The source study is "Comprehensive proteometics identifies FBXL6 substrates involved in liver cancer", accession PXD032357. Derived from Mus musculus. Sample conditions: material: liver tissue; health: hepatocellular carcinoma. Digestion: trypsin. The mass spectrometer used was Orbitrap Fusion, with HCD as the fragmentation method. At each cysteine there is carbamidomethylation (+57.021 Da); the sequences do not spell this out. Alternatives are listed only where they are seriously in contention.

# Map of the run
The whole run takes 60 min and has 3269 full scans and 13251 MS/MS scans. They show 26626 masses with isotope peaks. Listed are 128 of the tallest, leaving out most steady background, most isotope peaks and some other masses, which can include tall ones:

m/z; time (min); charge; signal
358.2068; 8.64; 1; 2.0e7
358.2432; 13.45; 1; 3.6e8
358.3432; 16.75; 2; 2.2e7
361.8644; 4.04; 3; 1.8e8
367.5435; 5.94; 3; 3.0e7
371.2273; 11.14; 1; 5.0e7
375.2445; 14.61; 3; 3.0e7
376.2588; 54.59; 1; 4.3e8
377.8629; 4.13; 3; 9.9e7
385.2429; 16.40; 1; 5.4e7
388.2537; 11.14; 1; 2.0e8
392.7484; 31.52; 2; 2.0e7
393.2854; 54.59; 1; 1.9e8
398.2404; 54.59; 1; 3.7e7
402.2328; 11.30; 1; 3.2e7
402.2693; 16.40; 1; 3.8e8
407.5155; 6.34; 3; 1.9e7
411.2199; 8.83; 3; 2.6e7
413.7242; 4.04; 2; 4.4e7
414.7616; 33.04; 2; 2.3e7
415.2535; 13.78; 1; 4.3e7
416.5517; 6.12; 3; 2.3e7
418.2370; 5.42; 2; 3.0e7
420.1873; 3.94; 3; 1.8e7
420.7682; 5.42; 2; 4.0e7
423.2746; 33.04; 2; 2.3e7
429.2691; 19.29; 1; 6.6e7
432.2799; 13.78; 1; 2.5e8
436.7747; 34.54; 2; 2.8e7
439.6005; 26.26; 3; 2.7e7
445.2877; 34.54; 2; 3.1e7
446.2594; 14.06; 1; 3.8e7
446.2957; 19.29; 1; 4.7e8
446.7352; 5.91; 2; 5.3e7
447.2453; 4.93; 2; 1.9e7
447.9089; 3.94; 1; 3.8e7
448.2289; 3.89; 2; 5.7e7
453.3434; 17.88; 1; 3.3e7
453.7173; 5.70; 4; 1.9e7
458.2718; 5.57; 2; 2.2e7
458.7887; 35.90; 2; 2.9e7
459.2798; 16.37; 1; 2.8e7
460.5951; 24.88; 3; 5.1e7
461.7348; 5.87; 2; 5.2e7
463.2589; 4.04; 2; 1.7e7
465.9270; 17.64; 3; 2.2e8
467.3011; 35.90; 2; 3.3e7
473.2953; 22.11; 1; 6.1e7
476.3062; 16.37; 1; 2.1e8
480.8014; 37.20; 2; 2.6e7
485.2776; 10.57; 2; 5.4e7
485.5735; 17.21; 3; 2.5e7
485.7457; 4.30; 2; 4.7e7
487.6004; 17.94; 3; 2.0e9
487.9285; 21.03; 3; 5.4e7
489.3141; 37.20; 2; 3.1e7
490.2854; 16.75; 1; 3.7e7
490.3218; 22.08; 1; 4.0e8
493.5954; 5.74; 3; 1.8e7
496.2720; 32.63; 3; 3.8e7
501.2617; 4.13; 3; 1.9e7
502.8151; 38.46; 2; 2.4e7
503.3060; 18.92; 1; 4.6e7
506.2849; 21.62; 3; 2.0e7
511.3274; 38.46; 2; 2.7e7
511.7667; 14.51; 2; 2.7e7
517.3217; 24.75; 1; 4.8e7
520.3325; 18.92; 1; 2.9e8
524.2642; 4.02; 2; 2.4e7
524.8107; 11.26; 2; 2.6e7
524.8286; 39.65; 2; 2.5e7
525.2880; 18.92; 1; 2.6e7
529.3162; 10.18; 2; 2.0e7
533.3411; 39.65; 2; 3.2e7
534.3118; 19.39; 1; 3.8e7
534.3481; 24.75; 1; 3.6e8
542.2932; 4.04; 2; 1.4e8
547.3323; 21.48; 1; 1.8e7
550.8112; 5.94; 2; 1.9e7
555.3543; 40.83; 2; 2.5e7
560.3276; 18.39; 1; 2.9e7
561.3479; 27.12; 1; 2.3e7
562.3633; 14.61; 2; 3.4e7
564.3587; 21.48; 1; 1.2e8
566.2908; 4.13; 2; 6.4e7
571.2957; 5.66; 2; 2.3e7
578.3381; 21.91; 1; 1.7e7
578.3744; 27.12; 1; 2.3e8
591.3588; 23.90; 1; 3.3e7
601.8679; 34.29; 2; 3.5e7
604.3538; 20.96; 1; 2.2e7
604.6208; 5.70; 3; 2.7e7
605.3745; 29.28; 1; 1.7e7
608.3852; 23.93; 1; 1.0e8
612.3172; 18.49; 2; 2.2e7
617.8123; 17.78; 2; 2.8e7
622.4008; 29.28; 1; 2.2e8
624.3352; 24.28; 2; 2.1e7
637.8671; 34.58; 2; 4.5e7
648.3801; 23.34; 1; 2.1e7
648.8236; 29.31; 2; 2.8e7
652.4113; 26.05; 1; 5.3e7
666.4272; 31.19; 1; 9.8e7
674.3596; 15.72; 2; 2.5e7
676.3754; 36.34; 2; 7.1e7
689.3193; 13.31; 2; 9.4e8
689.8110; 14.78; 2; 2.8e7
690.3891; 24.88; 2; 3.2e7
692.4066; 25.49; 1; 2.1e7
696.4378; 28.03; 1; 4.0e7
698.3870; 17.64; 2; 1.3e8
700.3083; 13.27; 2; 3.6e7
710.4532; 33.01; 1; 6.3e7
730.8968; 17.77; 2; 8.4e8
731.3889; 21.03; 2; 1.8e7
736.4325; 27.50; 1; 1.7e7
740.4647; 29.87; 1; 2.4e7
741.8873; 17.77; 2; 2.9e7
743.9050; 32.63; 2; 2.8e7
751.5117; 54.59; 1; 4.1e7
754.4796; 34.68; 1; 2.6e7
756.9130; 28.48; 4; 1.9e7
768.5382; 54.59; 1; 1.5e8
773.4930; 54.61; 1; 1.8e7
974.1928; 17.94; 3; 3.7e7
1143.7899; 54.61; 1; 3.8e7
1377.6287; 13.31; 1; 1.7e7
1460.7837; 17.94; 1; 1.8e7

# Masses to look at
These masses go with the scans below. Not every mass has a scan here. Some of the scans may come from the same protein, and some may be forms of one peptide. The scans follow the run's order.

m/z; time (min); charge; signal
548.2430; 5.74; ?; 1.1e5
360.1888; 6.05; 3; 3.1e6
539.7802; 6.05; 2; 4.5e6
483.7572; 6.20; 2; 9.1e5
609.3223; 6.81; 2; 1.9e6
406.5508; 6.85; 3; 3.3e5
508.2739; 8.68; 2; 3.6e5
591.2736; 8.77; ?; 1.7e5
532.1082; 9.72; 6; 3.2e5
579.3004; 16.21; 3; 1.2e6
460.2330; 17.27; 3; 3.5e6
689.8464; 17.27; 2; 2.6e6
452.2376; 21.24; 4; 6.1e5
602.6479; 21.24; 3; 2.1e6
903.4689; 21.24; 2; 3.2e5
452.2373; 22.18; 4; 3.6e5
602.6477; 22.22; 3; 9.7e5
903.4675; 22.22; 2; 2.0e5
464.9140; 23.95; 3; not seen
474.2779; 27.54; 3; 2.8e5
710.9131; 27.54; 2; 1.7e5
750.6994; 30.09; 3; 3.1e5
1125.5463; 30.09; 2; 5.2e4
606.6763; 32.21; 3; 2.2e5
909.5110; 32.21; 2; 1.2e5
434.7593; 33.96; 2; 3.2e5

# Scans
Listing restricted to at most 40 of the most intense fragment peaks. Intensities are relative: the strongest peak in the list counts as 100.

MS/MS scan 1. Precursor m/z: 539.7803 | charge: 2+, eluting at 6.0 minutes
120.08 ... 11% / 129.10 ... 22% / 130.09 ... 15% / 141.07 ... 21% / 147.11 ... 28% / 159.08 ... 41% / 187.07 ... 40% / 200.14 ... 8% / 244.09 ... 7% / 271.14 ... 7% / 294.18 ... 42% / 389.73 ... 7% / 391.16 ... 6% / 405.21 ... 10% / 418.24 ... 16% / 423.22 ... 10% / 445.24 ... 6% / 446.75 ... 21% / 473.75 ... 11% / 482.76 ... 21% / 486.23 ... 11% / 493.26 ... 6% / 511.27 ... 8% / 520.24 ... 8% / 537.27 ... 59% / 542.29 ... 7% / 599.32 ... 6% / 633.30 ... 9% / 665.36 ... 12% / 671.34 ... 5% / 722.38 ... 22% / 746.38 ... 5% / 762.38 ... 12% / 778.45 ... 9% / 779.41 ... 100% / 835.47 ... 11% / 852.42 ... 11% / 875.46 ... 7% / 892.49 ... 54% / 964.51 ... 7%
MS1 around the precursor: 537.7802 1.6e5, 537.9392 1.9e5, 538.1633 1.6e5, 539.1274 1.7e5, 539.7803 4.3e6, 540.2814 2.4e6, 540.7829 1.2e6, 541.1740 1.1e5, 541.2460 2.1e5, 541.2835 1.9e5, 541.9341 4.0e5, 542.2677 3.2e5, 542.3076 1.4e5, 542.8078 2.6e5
Labelled peaks: 147.11 -> y1 +K, 294.18 -> y2 +F, 423.22 -> y3 +E, 537.27 -> y4 +N, 779.41 -> y5 +K[+114.0429], 892.49 -> y6 +I, 446.75 -> y6++, 511.27 -> y7++ +E, 187.07 -> b2 +GE, 542.29 -> b4 +IK[+114.0429], 129.10 -> y1-H2O, 130.09 -> y1-NH3, 405.21 -> y3-H2O, 520.24 -> y4-NH3, 762.38 -> y5-NH3, 875.46 -> y6-NH3, 159.08 -> a2, 244.09 -> internal NE, 391.16 -> internal NEF, 486.23 -> internal K[+114.0429]NE, 599.32 -> internal EIK[+114.0429]N, 633.30 -> internal K[+114.0429]NEF, 120.08 -> Imm-F
Suggested sequence: GEIK[+114.0429]NEFK - confident, 99%
Protein: Gap junction beta-2 protein (Gjb2, Q00977)

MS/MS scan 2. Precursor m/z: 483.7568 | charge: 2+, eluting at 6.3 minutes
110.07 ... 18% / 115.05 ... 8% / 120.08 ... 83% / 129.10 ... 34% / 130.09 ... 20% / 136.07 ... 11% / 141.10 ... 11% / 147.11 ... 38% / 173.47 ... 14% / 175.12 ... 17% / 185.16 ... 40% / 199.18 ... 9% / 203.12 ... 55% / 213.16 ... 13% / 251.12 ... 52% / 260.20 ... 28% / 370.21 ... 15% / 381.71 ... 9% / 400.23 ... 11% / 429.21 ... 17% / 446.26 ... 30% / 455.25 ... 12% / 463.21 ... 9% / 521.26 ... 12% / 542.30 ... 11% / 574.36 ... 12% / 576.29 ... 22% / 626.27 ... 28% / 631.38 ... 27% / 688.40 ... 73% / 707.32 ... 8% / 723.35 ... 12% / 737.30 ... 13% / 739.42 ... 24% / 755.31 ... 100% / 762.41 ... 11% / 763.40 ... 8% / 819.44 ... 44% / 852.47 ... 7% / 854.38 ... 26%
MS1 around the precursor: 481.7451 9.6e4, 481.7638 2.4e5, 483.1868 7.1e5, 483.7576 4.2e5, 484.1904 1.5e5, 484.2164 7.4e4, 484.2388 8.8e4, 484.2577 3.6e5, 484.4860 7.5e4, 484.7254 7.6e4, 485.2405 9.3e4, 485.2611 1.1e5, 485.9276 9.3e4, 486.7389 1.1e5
Labelled peaks: 147.11 -> y1 +K, 260.20 -> y2 +I, 446.26 -> y4 +GE, 688.40 -> y5 +K[+114.0429], 819.44 -> y6 +M, 521.26 -> b3 +FMK[+114.0429], 707.32 -> b5 +GE, 129.10 -> y1-H2O, 130.09 -> y1-NH3, 251.12 -> a2, 429.21 -> internal K[+114.0429]GE, 120.08 -> Imm-F
Suggested sequence: FMK[+114.0429]GEIK - confident, 99%
Protein: Gap junction beta-2 protein (Gjb2, Q00977)

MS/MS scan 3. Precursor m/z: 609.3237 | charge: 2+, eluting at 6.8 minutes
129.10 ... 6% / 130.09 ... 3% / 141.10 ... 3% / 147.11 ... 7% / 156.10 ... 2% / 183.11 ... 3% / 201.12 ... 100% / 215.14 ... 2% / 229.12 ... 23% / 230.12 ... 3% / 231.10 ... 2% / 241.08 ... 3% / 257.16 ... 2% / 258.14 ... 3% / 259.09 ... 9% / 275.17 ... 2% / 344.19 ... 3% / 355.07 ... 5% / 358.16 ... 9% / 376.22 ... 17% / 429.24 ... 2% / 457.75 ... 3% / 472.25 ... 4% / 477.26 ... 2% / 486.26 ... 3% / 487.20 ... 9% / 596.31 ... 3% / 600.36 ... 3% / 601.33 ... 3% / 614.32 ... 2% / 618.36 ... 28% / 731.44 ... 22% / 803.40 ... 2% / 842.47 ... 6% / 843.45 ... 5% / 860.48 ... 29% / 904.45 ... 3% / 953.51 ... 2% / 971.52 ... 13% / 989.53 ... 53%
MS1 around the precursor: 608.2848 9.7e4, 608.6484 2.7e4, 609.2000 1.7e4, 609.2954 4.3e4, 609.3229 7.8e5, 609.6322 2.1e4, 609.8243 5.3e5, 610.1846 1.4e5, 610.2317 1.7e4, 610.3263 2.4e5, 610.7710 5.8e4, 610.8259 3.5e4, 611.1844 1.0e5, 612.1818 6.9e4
Labelled peaks: 147.11 -> y1 +K, 275.17 -> y2 +Q, 376.22 -> y3 +T, 618.36 -> y4 +K[+114.0429], 731.44 -> y5 +I, 860.48 -> y6 +E, 989.53 -> y7 +E, 229.12 -> b2 +DI, 358.16 -> b3 +E, 487.20 -> b4 +E, 129.10 -> y1-H2O, 130.09 -> y1-NH3, 257.16 -> y2-H2O, 258.14 -> y2-NH3, 601.33 -> y4-NH3, 842.47 -> y6-H2O, 843.45 -> y6-NH3, 971.52 -> y7-H2O, 486.26 -> y7-H2O++, 201.12 -> a2, 230.12 -> internal TQ, 231.10 -> internal EE-CO, 241.08 -> internal EE-H2O, 259.09 -> internal EE, 344.19 -> internal K[+114.0429]T, 472.25 -> internal K[+114.0429]TQ, 614.32 -> internal EEIK[+114.0429]
Suggested sequence: DIEEIK[+114.0429]TQK - confident, 99%
Protein: Gap junction beta-2 protein (Gjb2, Q00977)

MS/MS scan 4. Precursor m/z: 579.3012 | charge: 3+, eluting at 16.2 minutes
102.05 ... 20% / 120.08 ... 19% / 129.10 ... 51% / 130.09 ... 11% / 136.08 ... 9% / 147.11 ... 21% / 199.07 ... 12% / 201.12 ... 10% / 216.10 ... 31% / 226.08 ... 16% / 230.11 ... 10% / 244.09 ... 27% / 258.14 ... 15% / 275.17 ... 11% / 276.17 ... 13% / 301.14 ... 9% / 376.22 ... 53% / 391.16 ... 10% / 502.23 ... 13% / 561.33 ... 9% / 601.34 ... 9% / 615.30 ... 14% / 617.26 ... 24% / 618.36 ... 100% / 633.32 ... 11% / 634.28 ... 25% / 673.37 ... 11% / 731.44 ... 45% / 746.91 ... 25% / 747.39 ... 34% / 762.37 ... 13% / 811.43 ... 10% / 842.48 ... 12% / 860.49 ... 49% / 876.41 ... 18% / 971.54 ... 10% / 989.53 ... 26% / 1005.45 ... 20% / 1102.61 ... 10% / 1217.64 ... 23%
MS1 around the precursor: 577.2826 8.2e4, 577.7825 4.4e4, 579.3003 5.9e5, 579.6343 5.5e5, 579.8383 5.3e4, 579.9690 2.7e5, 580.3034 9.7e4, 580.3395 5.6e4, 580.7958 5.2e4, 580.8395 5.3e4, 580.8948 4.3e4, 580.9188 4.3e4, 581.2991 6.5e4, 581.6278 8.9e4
Relative to scan 3, the neutral mass is about 518.25 Da heavier. The peaks in common include scan 3's y1, y2, y3, y4, y5, y6 and y7. Moved by the same mass: scan 3's b3 to 876.41 (b7 here), b4 to 1005.45 (b8 here).
Labelled peaks: 147.11 -> y1 +K, 275.17 -> y2 +Q, 376.22 -> y3 +T, 618.36 -> y4 +K[+114.0429], 731.44 -> y5 +I, 860.49 -> y6 +E, 989.53 -> y7 +E, 1102.61 -> y8 +I, 1217.64 -> y9 +D, 673.37 -> y10++ +K, 746.91 -> y11++ +F, 811.43 -> y12++ +E, 244.09 -> b2 +NE, 391.16 -> b3 +F, 634.28 -> b5 +KD, 876.41 -> b7 +IE, 1005.45 -> b8 +E, 129.10 -> y1-H2O, 130.09 -> y1-NH3, 258.14 -> y2-NH3, 601.34 -> y4-NH3, 842.48 -> y6-H2O, 226.08 -> b2-H2O, 502.23 -> b4-NH3, 617.26 -> b5-NH3, 216.10 -> a2, 230.11 -> internal TQ, 276.17 -> internal FK, 102.05 -> Imm-E, 120.08 -> Imm-F
Suggested sequence: NEFKDIEEIK[+114.0429]TQK - confident, 99%
Protein: Gap junction beta-2 protein (Gjb2, Q00977)

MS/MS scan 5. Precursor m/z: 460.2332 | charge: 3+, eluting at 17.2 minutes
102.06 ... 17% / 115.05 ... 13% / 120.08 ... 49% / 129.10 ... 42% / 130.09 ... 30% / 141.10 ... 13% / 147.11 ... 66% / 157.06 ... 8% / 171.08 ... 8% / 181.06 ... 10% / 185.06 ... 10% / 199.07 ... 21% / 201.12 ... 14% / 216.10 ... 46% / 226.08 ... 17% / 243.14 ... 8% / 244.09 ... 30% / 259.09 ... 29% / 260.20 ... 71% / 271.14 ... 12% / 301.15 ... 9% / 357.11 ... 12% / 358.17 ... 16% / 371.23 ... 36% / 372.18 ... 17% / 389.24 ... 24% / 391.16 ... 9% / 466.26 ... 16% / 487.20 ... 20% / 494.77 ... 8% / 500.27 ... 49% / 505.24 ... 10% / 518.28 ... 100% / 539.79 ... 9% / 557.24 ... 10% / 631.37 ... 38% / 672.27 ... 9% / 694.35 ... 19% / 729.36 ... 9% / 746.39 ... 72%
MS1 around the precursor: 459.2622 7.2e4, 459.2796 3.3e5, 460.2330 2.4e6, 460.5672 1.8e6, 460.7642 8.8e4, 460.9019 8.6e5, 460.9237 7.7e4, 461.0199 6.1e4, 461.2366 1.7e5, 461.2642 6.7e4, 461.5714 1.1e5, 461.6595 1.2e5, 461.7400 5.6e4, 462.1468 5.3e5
Compared with scan 4, the neutral mass is about 357.20 Da lighter. Recurring here: scan 4's b2 and y1. Shifted by that mass, divided by the ion's charge: that scan's y10++ to 494.77 (y7++ here).
Labelled peaks: 147.11 -> y1 +K, 260.20 -> y2 +I, 389.24 -> y3 +E, 518.28 -> y4 +E, 631.37 -> y5 +I, 746.39 -> y6 +D, 494.77 -> y7++ +K[+114.0429], 244.09 -> b2 +NE, 129.10 -> y1-H2O, 130.09 -> y1-NH3, 371.23 -> y3-H2O, 500.27 -> y4-H2O, 226.08 -> b2-H2O, 216.10 -> a2, 243.14 -> internal IE, 259.09 -> internal EE, 372.18 -> internal IEE, 487.20 -> internal DIEE, 505.24 -> internal FK[+114.0429]D, 102.06 -> Imm-E, 120.08 -> Imm-F
Suggested sequence: NEFK[+114.0429]DIEEIK - confident, 99%
Protein: Gap junction beta-2 protein (Gjb2, Q00977)

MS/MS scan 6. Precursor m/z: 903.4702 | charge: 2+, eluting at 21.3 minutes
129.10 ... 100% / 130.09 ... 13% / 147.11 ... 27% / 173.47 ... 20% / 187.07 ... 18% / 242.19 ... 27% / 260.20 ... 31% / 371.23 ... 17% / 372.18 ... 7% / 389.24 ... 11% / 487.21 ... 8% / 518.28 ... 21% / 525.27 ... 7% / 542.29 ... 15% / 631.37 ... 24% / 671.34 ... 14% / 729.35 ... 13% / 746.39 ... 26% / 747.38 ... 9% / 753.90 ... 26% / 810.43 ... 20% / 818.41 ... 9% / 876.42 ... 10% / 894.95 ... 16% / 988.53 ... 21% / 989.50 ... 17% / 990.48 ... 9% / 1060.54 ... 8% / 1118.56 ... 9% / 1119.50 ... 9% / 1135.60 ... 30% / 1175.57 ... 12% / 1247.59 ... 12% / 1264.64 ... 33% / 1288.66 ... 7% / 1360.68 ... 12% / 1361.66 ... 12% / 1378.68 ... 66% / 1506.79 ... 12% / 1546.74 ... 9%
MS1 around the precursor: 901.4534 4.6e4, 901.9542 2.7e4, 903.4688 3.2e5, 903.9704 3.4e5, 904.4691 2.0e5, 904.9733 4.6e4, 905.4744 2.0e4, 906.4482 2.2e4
Relative to scan 5, the neutral mass is about 427.25 Da heavier. Shared peaks include that scan's y1, y2, y3, y4, y5 and y6. Shifted by that mass: that scan's b2 to 671.34 (b6 here).
Labelled peaks: 147.11 -> y1 +K, 260.20 -> y2 +I, 389.24 -> y3 +E, 518.28 -> y4 +E, 631.37 -> y5 +I, 746.39 -> y6 +D, 988.53 -> y7 +K[+114.0429], 1135.60 -> y8 +F, 1264.64 -> y9 +E, 1378.68 -> y10 +N, 1506.79 -> y11 +K, 753.90 -> y11++, 810.43 -> y12++ +I, 187.07 -> b2 +GE, 542.29 -> b5 +IKN, 671.34 -> b6 +E, 818.41 -> b7 +F, 1060.54 -> b8 +K[+114.0429], 1175.57 -> b9 +D, 1288.66 -> b10 +I, 1546.74 -> b12 +EE, 129.10 -> y1-H2O, 130.09 -> y1-NH3, 242.19 -> y2-H2O, 371.23 -> y3-H2O, 1118.56 -> y8-NH3, 1360.68 -> y10-H2O, 1361.66 -> y10-NH3, 525.27 -> b5-NH3, 894.95 -> p-NH3++, 372.18 -> internal IEE
Suggested sequence: GEIKNEFK[+114.0429]DIEEIK - confident, 99%
Protein: Gap junction beta-2 protein (Gjb2, Q00977)

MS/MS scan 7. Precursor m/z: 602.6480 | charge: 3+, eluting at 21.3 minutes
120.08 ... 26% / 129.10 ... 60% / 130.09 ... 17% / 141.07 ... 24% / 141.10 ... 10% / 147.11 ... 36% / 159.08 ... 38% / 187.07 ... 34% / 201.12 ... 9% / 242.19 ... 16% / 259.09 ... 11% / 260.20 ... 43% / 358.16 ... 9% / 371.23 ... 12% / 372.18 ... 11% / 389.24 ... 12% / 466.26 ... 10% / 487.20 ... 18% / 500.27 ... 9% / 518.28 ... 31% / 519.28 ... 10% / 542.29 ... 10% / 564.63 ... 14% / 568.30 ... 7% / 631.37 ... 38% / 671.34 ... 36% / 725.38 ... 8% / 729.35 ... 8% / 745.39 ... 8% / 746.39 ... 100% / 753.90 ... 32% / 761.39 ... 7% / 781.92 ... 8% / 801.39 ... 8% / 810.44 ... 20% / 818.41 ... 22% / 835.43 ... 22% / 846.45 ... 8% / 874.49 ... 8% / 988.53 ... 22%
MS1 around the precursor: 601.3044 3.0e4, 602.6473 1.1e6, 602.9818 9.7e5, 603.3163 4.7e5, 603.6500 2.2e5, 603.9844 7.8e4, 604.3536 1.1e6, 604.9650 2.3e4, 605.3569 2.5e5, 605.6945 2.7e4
The same neutral mass as scan 6, in a different charge state and at about the same time. Recurring here: that scan's y2, y3, y4, y5, y6, y7, y11++ and y12++.
Labelled peaks: 147.11 -> y1 +K, 260.20 -> y2 +I, 389.24 -> y3 +E, 518.28 -> y4 +E, 631.37 -> y5 +I, 746.39 -> y6 +D, 988.53 -> y7 +K[+114.0429], 568.30 -> y8++ +F, 753.90 -> y11++ +KNE, 810.44 -> y12++ +I, 187.07 -> b2 +GE, 542.29 -> b5 +IKN, 671.34 -> b6 +E, 818.41 -> b7 +F, 129.10 -> y1-H2O, 130.09 -> y1-NH3, 242.19 -> y2-H2O, 371.23 -> y3-H2O, 500.27 -> y4-H2O, 745.39 -> y11-NH3++, 159.08 -> a2, 259.09 -> internal EE, 358.16 -> internal DIE, 372.18 -> internal IEE, 487.20 -> internal DIEE, 120.08 -> Imm-F
Suggested sequence: GEIKNEFK[+114.0429]DIEEIK - confident, 99%
Protein: Gap junction beta-2 protein (Gjb2, Q00977)

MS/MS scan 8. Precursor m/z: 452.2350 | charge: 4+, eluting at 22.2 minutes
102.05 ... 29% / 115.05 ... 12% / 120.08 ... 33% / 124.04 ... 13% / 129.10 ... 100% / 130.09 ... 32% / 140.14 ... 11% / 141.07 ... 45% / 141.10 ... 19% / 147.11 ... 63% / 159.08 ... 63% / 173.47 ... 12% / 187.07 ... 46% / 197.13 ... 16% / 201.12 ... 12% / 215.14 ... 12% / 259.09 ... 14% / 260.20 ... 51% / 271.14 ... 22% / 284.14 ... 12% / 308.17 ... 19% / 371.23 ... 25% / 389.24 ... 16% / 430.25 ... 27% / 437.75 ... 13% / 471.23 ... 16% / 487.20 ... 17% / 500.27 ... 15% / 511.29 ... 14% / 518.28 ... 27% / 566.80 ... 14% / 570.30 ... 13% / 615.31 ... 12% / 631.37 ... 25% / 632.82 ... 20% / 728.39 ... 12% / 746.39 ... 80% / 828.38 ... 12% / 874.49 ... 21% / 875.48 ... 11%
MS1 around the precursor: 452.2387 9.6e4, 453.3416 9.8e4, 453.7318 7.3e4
Same neutral mass as scan 7, at another charge. A modification may sit on another residue here, which would move the fragments between the two sites. The peaks in common include scan 7's b2, y1, y2, y3, y4, y5 and y6.
Labelled peaks: 147.11 -> y1 +K, 260.20 -> y2 +I, 389.24 -> y3 +E, 518.28 -> y4 +E, 631.37 -> y5 +I, 746.39 -> y6 +D, 874.49 -> y7 +K, 437.75 -> y7++, 511.29 -> y8++ +F, 632.82 -> y10++ +NE, 187.07 -> b2 +GE, 129.10 -> y1-H2O, 130.09 -> y1-NH3, 371.23 -> y3-H2O, 500.27 -> y4-H2O, 728.39 -> y6-H2O, 566.80 -> y9-H2O++, 159.08 -> a2, 259.09 -> internal EE, 487.20 -> internal DIEE, 102.05 -> Imm-E, 120.08 -> Imm-F
Suggested sequence: GEIK[+114.0429]NEFKDIEEIK - probable, 90%
Protein: Gap junction beta-2 protein (Gjb2, Q00977)

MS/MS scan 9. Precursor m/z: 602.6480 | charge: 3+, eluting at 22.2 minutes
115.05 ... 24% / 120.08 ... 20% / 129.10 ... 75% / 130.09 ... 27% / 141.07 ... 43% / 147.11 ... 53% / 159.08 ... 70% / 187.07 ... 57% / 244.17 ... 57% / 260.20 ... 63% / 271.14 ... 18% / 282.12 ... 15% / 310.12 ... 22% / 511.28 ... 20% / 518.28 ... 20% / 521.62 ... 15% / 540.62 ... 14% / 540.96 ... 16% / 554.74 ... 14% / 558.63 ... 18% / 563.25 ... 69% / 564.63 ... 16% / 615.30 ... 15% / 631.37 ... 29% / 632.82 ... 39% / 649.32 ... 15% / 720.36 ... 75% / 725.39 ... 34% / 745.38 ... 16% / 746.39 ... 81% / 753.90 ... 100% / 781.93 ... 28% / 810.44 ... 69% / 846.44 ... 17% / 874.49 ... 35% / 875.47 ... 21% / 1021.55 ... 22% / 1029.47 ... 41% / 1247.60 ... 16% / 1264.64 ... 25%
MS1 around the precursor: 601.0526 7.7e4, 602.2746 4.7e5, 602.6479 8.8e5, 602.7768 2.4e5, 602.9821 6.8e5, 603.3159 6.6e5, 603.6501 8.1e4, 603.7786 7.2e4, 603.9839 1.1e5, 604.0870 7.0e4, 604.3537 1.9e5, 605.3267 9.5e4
The same precursor as scan 7. A modification may sit on another residue here, which would move the fragments between the two sites. Shared peaks include that scan's b2, y1, y2, y4, y5, y6, y11++ and y12++.
Labelled peaks: 147.11 -> y1 +K, 260.20 -> y2 +I, 518.28 -> y4 +EE, 631.37 -> y5 +I, 746.39 -> y6 +D, 874.49 -> y7 +K, 1021.55 -> y8 +F, 511.28 -> y8++, 1264.64 -> y10 +NE, 632.82 -> y10++, 753.90 -> y11++ +K[+114.0429], 810.44 -> y12++ +I, 540.62 -> y12+++, 187.07 -> b2 +GE, 129.10 -> y1-H2O, 130.09 -> y1-NH3, 745.38 -> y11-NH3++, 159.08 -> a2, 120.08 -> Imm-F, 540.96 -> y12+++ M+1
Suggested sequence: GEIK[+114.0429]NEFKDIEEIK - confident, 99%
Protein: Gap junction beta-2 protein (Gjb2, Q00977)

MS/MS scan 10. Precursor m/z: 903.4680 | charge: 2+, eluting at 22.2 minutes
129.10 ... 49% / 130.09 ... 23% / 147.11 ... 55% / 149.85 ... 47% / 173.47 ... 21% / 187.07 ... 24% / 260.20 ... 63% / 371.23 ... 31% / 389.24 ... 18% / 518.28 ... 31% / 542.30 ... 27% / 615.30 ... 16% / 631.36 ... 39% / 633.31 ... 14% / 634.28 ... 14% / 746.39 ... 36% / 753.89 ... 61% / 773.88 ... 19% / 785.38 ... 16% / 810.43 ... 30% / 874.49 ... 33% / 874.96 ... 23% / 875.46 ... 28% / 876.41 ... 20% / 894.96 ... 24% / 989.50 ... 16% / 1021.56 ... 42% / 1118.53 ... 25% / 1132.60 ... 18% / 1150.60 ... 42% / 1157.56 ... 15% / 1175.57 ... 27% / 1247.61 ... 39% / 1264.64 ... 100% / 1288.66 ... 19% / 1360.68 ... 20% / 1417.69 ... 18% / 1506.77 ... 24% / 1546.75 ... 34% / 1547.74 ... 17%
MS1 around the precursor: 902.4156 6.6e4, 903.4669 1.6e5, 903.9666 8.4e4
Same neutral mass as scan 7, in a different charge state. A modification may sit on another residue here, which would move the fragments between the two sites. Shared peaks include that scan's y1, y2, y3, y4, y5, y6, y11++ and y12++.
Labelled peaks: 147.11 -> y1 +K, 260.20 -> y2 +I, 389.24 -> y3 +E, 518.28 -> y4 +E, 631.36 -> y5 +I, 746.39 -> y6 +D, 874.49 -> y7 +K, 1021.56 -> y8 +F, 1150.60 -> y9 +E, 1264.64 -> y10 +N, 1506.77 -> y11 +K[+114.0429], 753.89 -> y11++, 810.43 -> y12++ +I, 874.96 -> y13++ +E, 187.07 -> b2 +GE, 542.30 -> b4 +IK[+114.0429], 785.38 -> b6 +NE, 1175.57 -> b9 +FKD, 1288.66 -> b10 +I, 1417.69 -> b11 +E, 1546.75 -> b12 +E, 773.88 -> b12++, 129.10 -> y1-H2O, 130.09 -> y1-NH3, 371.23 -> y3-H2O, 1132.60 -> y9-H2O, 1247.61 -> y10-NH3, 1157.56 -> b9-H2O, 894.96 -> p-NH3++, 875.46 -> y13++ M+1
Suggested sequence: GEIK[+114.0429]NEFKDIEEIK - confident, 99%
Protein: Gap junction beta-2 protein (Gjb2, Q00977)

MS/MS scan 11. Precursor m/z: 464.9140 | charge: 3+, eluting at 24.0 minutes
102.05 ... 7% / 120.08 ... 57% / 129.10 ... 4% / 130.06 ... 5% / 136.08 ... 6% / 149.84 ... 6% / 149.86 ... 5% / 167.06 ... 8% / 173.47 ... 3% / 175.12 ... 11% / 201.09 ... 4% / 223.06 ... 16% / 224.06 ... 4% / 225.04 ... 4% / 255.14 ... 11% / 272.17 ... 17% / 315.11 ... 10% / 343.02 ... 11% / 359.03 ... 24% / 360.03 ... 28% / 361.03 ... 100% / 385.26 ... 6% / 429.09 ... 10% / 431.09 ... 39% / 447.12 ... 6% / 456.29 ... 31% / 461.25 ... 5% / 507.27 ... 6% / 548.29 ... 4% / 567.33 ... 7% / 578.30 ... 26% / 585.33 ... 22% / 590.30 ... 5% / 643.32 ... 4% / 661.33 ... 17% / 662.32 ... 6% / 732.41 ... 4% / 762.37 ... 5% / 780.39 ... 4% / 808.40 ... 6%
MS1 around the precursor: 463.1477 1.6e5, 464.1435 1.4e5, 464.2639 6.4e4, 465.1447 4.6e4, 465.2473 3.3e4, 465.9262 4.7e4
Labelled peaks: 175.12 -> y1 +R, 272.17 -> y2 +P, 385.26 -> y3 +I, 456.29 -> y4 +A, 585.33 -> y5 +E, 732.41 -> y6 +F, 461.25 -> b3 +K[+114.0429]FA, 590.30 -> b4 +E, 661.33 -> b5 +A, 808.40 -> b6 +F, 255.14 -> y2-NH3, 567.33 -> y5-H2O, 643.32 -> b5-H2O, 102.05 -> Imm-E, 120.08 -> Imm-F
Suggested sequence: K[+114.0429]FAEAFEAIPR - confident, 99%
Protein: T-complex protein 1 subunit theta (Cct8, P42932)

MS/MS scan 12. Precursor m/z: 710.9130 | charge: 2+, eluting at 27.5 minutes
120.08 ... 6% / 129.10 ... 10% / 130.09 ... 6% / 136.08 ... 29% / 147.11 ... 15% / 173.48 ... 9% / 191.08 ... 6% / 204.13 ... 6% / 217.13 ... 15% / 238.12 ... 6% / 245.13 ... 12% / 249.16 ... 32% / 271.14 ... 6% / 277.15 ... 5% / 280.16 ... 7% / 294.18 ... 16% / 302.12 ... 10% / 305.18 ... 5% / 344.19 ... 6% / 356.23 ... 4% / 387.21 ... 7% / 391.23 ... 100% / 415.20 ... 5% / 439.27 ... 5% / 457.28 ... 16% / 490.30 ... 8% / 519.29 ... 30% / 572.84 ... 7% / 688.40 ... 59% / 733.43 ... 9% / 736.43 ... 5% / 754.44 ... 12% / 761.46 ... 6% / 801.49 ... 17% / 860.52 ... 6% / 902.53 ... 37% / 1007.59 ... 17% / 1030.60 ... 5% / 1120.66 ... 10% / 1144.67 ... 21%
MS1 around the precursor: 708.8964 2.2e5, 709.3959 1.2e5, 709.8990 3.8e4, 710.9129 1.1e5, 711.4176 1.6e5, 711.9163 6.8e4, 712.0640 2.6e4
Labelled peaks: 147.11 -> y1 +K, 294.18 -> y2 +F, 391.23 -> y3 +P, 490.30 -> y4 +V, 688.40 -> y6 +PT, 801.49 -> y7 +L, 902.53 -> y8 +T, 1144.67 -> y9 +K[+114.0429], 572.84 -> y9++, 277.15 -> b2 +YL, 519.29 -> b3 +K[+114.0429], 733.43 -> b5 +TL, 1030.60 -> b8 +PTV, 129.10 -> y1-H2O, 130.09 -> y1-NH3, 249.16 -> a2, 217.13 -> internal PF-CO, 245.13 -> internal PF, 344.19 -> internal K[+114.0429]T, 356.23 -> internal LK[+114.0429], 439.27 -> internal LK[+114.0429]T-H2O, 457.28 -> internal LK[+114.0429]T, 120.08 -> Imm-F, 136.08 -> Imm-Y
Suggested sequence: YLK[+114.0429]TLPTVPFK - confident, 99%
Protein: ATP-binding cassette sub-family G member 5 (Abcg5, Q99PE8)

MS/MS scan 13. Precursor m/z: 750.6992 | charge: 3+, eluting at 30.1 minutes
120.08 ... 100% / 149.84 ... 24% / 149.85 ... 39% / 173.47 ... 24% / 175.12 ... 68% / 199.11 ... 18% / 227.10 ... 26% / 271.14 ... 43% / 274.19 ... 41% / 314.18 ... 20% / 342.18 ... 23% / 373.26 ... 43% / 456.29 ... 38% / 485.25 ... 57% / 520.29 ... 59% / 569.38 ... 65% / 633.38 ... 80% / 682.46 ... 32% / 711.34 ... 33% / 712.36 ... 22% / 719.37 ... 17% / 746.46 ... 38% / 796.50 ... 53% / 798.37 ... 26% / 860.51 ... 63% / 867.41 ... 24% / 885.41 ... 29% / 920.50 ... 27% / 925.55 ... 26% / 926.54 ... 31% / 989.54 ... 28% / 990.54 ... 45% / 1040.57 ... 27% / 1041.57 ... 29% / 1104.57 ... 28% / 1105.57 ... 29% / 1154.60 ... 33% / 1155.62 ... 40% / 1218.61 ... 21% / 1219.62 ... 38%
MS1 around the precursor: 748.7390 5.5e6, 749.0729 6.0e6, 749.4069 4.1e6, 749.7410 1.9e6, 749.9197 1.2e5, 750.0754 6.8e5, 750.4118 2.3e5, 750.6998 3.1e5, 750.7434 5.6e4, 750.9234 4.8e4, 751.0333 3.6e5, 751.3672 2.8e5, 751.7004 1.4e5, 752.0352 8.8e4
Labelled peaks: 175.12 -> y1 +R, 274.19 -> y2 +V, 373.26 -> y3 +V, 520.29 -> y4 +M[+15.9949], 633.38 -> y5 +L, 746.46 -> y6 +L, 860.51 -> y7 +N, 989.54 -> y8 +E, 1104.57 -> y9 +D, 1218.61 -> y10 +N, 314.18 -> b2 +AK[+114.0429], 485.25 -> b4 +GN, 711.34 -> b6 +PE, 798.37 -> b7 +S, 885.41 -> b8 +S, 456.29 -> y4-CH4SO, 569.38 -> y5-CH4SO, 682.46 -> y6-CH4SO, 796.50 -> y7-CH4SO, 925.55 -> y8-CH4SO, 1040.57 -> y9-CH4SO, 867.41 -> b8-H2O, 199.11 -> internal PE-CO, 227.10 -> internal PE, 120.08 -> Imm-F, 1041.57 -> y9-CH4SO M+1, 1105.57 -> y9 M+1
Suggested sequence: AK[+114.0429]GNPESSFNDENLLM[+15.9949]VVR - confident, 99%
Protein: Cytochrome P450 2D9 (Cyp2d9, P11714)

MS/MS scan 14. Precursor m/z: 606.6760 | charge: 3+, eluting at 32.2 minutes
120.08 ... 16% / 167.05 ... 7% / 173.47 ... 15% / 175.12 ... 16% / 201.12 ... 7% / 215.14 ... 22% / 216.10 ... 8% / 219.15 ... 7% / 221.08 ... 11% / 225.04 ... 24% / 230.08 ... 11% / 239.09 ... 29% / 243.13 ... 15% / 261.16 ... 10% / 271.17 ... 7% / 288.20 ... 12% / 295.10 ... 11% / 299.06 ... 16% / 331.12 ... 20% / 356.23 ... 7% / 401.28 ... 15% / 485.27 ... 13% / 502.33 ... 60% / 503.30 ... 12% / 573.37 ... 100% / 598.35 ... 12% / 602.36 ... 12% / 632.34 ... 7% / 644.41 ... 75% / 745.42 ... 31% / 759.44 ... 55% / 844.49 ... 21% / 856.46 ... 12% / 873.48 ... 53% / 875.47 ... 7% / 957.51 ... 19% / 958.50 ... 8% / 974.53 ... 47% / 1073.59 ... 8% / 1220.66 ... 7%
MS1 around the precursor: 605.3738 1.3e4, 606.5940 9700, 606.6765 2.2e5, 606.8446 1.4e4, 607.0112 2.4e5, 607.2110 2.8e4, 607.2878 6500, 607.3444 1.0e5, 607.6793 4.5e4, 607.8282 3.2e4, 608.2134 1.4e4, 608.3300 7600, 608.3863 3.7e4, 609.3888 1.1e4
Labelled peaks: 175.12 -> y1 +R, 288.20 -> y2 +L, 401.28 -> y3 +I, 502.33 -> y4 +T, 573.37 -> y5 +A, 644.41 -> y6 +A, 759.44 -> y7 +D, 873.48 -> y8 +N, 974.53 -> y9 +T, 1073.59 -> y10 +V, 1220.66 -> y11 +F, 243.13 -> b2 +LE, 485.27 -> b3 +K[+114.0429], 598.35 -> b4 +L, 745.42 -> b5 +F, 844.49 -> b6 +V, 271.17 -> y2-NH3, 856.46 -> y8-NH3, 215.14 -> a2, 201.12 -> internal VT, 216.10 -> internal TN, 230.08 -> internal ND, 261.16 -> internal LF, 331.12 -> internal TND, 356.23 -> internal K[+114.0429]L, 503.30 -> internal K[+114.0429]LF, 602.36 -> internal K[+114.0429]LFV, 632.34 -> internal EK[+114.0429]LF, 120.08 -> Imm-F
Suggested sequence: LEK[+114.0429]LFVTNDAATILR - confident, 99%
Protein: T-complex protein 1 subunit theta (Cct8, P42932)

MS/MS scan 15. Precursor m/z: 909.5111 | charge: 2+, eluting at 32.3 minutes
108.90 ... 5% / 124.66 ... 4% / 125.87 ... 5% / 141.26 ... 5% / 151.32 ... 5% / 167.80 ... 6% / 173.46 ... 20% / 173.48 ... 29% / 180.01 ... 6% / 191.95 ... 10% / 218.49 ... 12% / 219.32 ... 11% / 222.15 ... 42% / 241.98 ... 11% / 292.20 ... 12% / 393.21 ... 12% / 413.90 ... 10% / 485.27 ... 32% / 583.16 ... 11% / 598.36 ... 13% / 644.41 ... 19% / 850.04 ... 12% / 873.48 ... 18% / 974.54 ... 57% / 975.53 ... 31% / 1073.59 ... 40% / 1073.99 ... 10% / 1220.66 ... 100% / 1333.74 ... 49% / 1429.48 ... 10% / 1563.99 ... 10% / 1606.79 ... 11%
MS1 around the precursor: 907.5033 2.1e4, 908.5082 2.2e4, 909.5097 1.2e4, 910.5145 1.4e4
Same neutral mass as scan 14, at another charge and at about the same time. The peaks in common include scan 14's b3, b4, y6, y8, y9, y10 and y11.
Labelled peaks: 644.41 -> y6, 873.48 -> y8 +ND, 974.54 -> y9 +T, 1073.59 -> y10 +V, 1220.66 -> y11 +F, 1333.74 -> y12 +L, 485.27 -> b3 +LEK[+114.0429], 598.36 -> b4 +L
Suggested sequence: LEK[+114.0429]LFVTNDAATILR - probable, 90%
Protein: T-complex protein 1 subunit theta (Cct8, P42932)

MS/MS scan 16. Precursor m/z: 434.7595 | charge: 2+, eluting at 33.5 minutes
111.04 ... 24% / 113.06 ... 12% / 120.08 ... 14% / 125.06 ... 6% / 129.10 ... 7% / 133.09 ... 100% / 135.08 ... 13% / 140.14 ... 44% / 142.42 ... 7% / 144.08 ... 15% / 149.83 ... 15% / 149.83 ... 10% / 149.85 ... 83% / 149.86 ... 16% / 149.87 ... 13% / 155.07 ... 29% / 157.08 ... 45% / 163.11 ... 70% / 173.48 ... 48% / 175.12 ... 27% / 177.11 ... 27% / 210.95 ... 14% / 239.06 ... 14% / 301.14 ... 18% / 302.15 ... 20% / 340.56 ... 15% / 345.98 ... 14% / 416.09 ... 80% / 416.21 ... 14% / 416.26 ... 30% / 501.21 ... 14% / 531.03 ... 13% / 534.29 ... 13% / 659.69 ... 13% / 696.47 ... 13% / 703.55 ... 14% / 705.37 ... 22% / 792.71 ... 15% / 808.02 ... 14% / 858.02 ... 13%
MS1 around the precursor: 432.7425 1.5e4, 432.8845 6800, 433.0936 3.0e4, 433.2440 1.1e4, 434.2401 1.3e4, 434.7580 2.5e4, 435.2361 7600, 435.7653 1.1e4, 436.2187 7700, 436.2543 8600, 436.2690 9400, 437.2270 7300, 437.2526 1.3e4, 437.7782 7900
Labelled peaks: none
Suggested sequence: none found

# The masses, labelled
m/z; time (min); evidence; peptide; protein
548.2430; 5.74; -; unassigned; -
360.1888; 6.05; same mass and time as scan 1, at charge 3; GEIK[+114.0429]NEFK; Gjb2
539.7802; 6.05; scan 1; GEIK[+114.0429]NEFK; Gjb2
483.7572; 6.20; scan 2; FMK[+114.0429]GEIK; Gjb2
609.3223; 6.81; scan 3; DIEEIK[+114.0429]TQK; Gjb2
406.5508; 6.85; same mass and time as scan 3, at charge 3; DIEEIK[+114.0429]TQK; Gjb2
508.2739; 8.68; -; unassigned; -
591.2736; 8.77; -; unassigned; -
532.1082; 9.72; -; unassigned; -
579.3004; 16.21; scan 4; NEFKDIEEIK[+114.0429]TQK; Gjb2
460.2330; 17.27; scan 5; NEFK[+114.0429]DIEEIK; Gjb2
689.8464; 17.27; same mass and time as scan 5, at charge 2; NEFK[+114.0429]DIEEIK; Gjb2
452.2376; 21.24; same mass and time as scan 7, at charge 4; GEIKNEFK[+114.0429]DIEEIK; Gjb2
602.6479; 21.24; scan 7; GEIKNEFK[+114.0429]DIEEIK; Gjb2
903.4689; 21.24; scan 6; GEIKNEFK[+114.0429]DIEEIK; Gjb2
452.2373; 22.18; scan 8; GEIK[+114.0429]NEFKDIEEIK; Gjb2
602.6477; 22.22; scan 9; GEIK[+114.0429]NEFKDIEEIK; Gjb2
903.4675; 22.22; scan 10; GEIK[+114.0429]NEFKDIEEIK; Gjb2
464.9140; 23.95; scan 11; K[+114.0429]FAEAFEAIPR; Cct8
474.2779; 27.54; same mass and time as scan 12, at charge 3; YLK[+114.0429]TLPTVPFK; Abcg5
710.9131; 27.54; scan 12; YLK[+114.0429]TLPTVPFK; Abcg5
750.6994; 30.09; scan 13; AK[+114.0429]GNPESSFNDENLLM[+15.9949]VVR; Cyp2d9
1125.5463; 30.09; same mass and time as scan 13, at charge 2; AK[+114.0429]GNPESSFNDENLLM[+15.9949]VVR; Cyp2d9
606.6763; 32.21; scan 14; LEK[+114.0429]LFVTNDAATILR; Cct8
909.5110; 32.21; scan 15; LEK[+114.0429]LFVTNDAATILR; Cct8
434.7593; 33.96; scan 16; unassigned; -

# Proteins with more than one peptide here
- Scans 1, 2, 3, 4, 5, 6, 7, 8, 9 and 10: 6 peptides of Gap junction beta-2 protein (Gjb2, Q00977). These scans cover residues 106-125 of its 226 residues.
- Scans 11, 14 and 15: 2 peptides of T-complex protein 1 subunit theta (Cct8, P42932). These scans cover residues 60-74 and 440-450 of its 548 residues.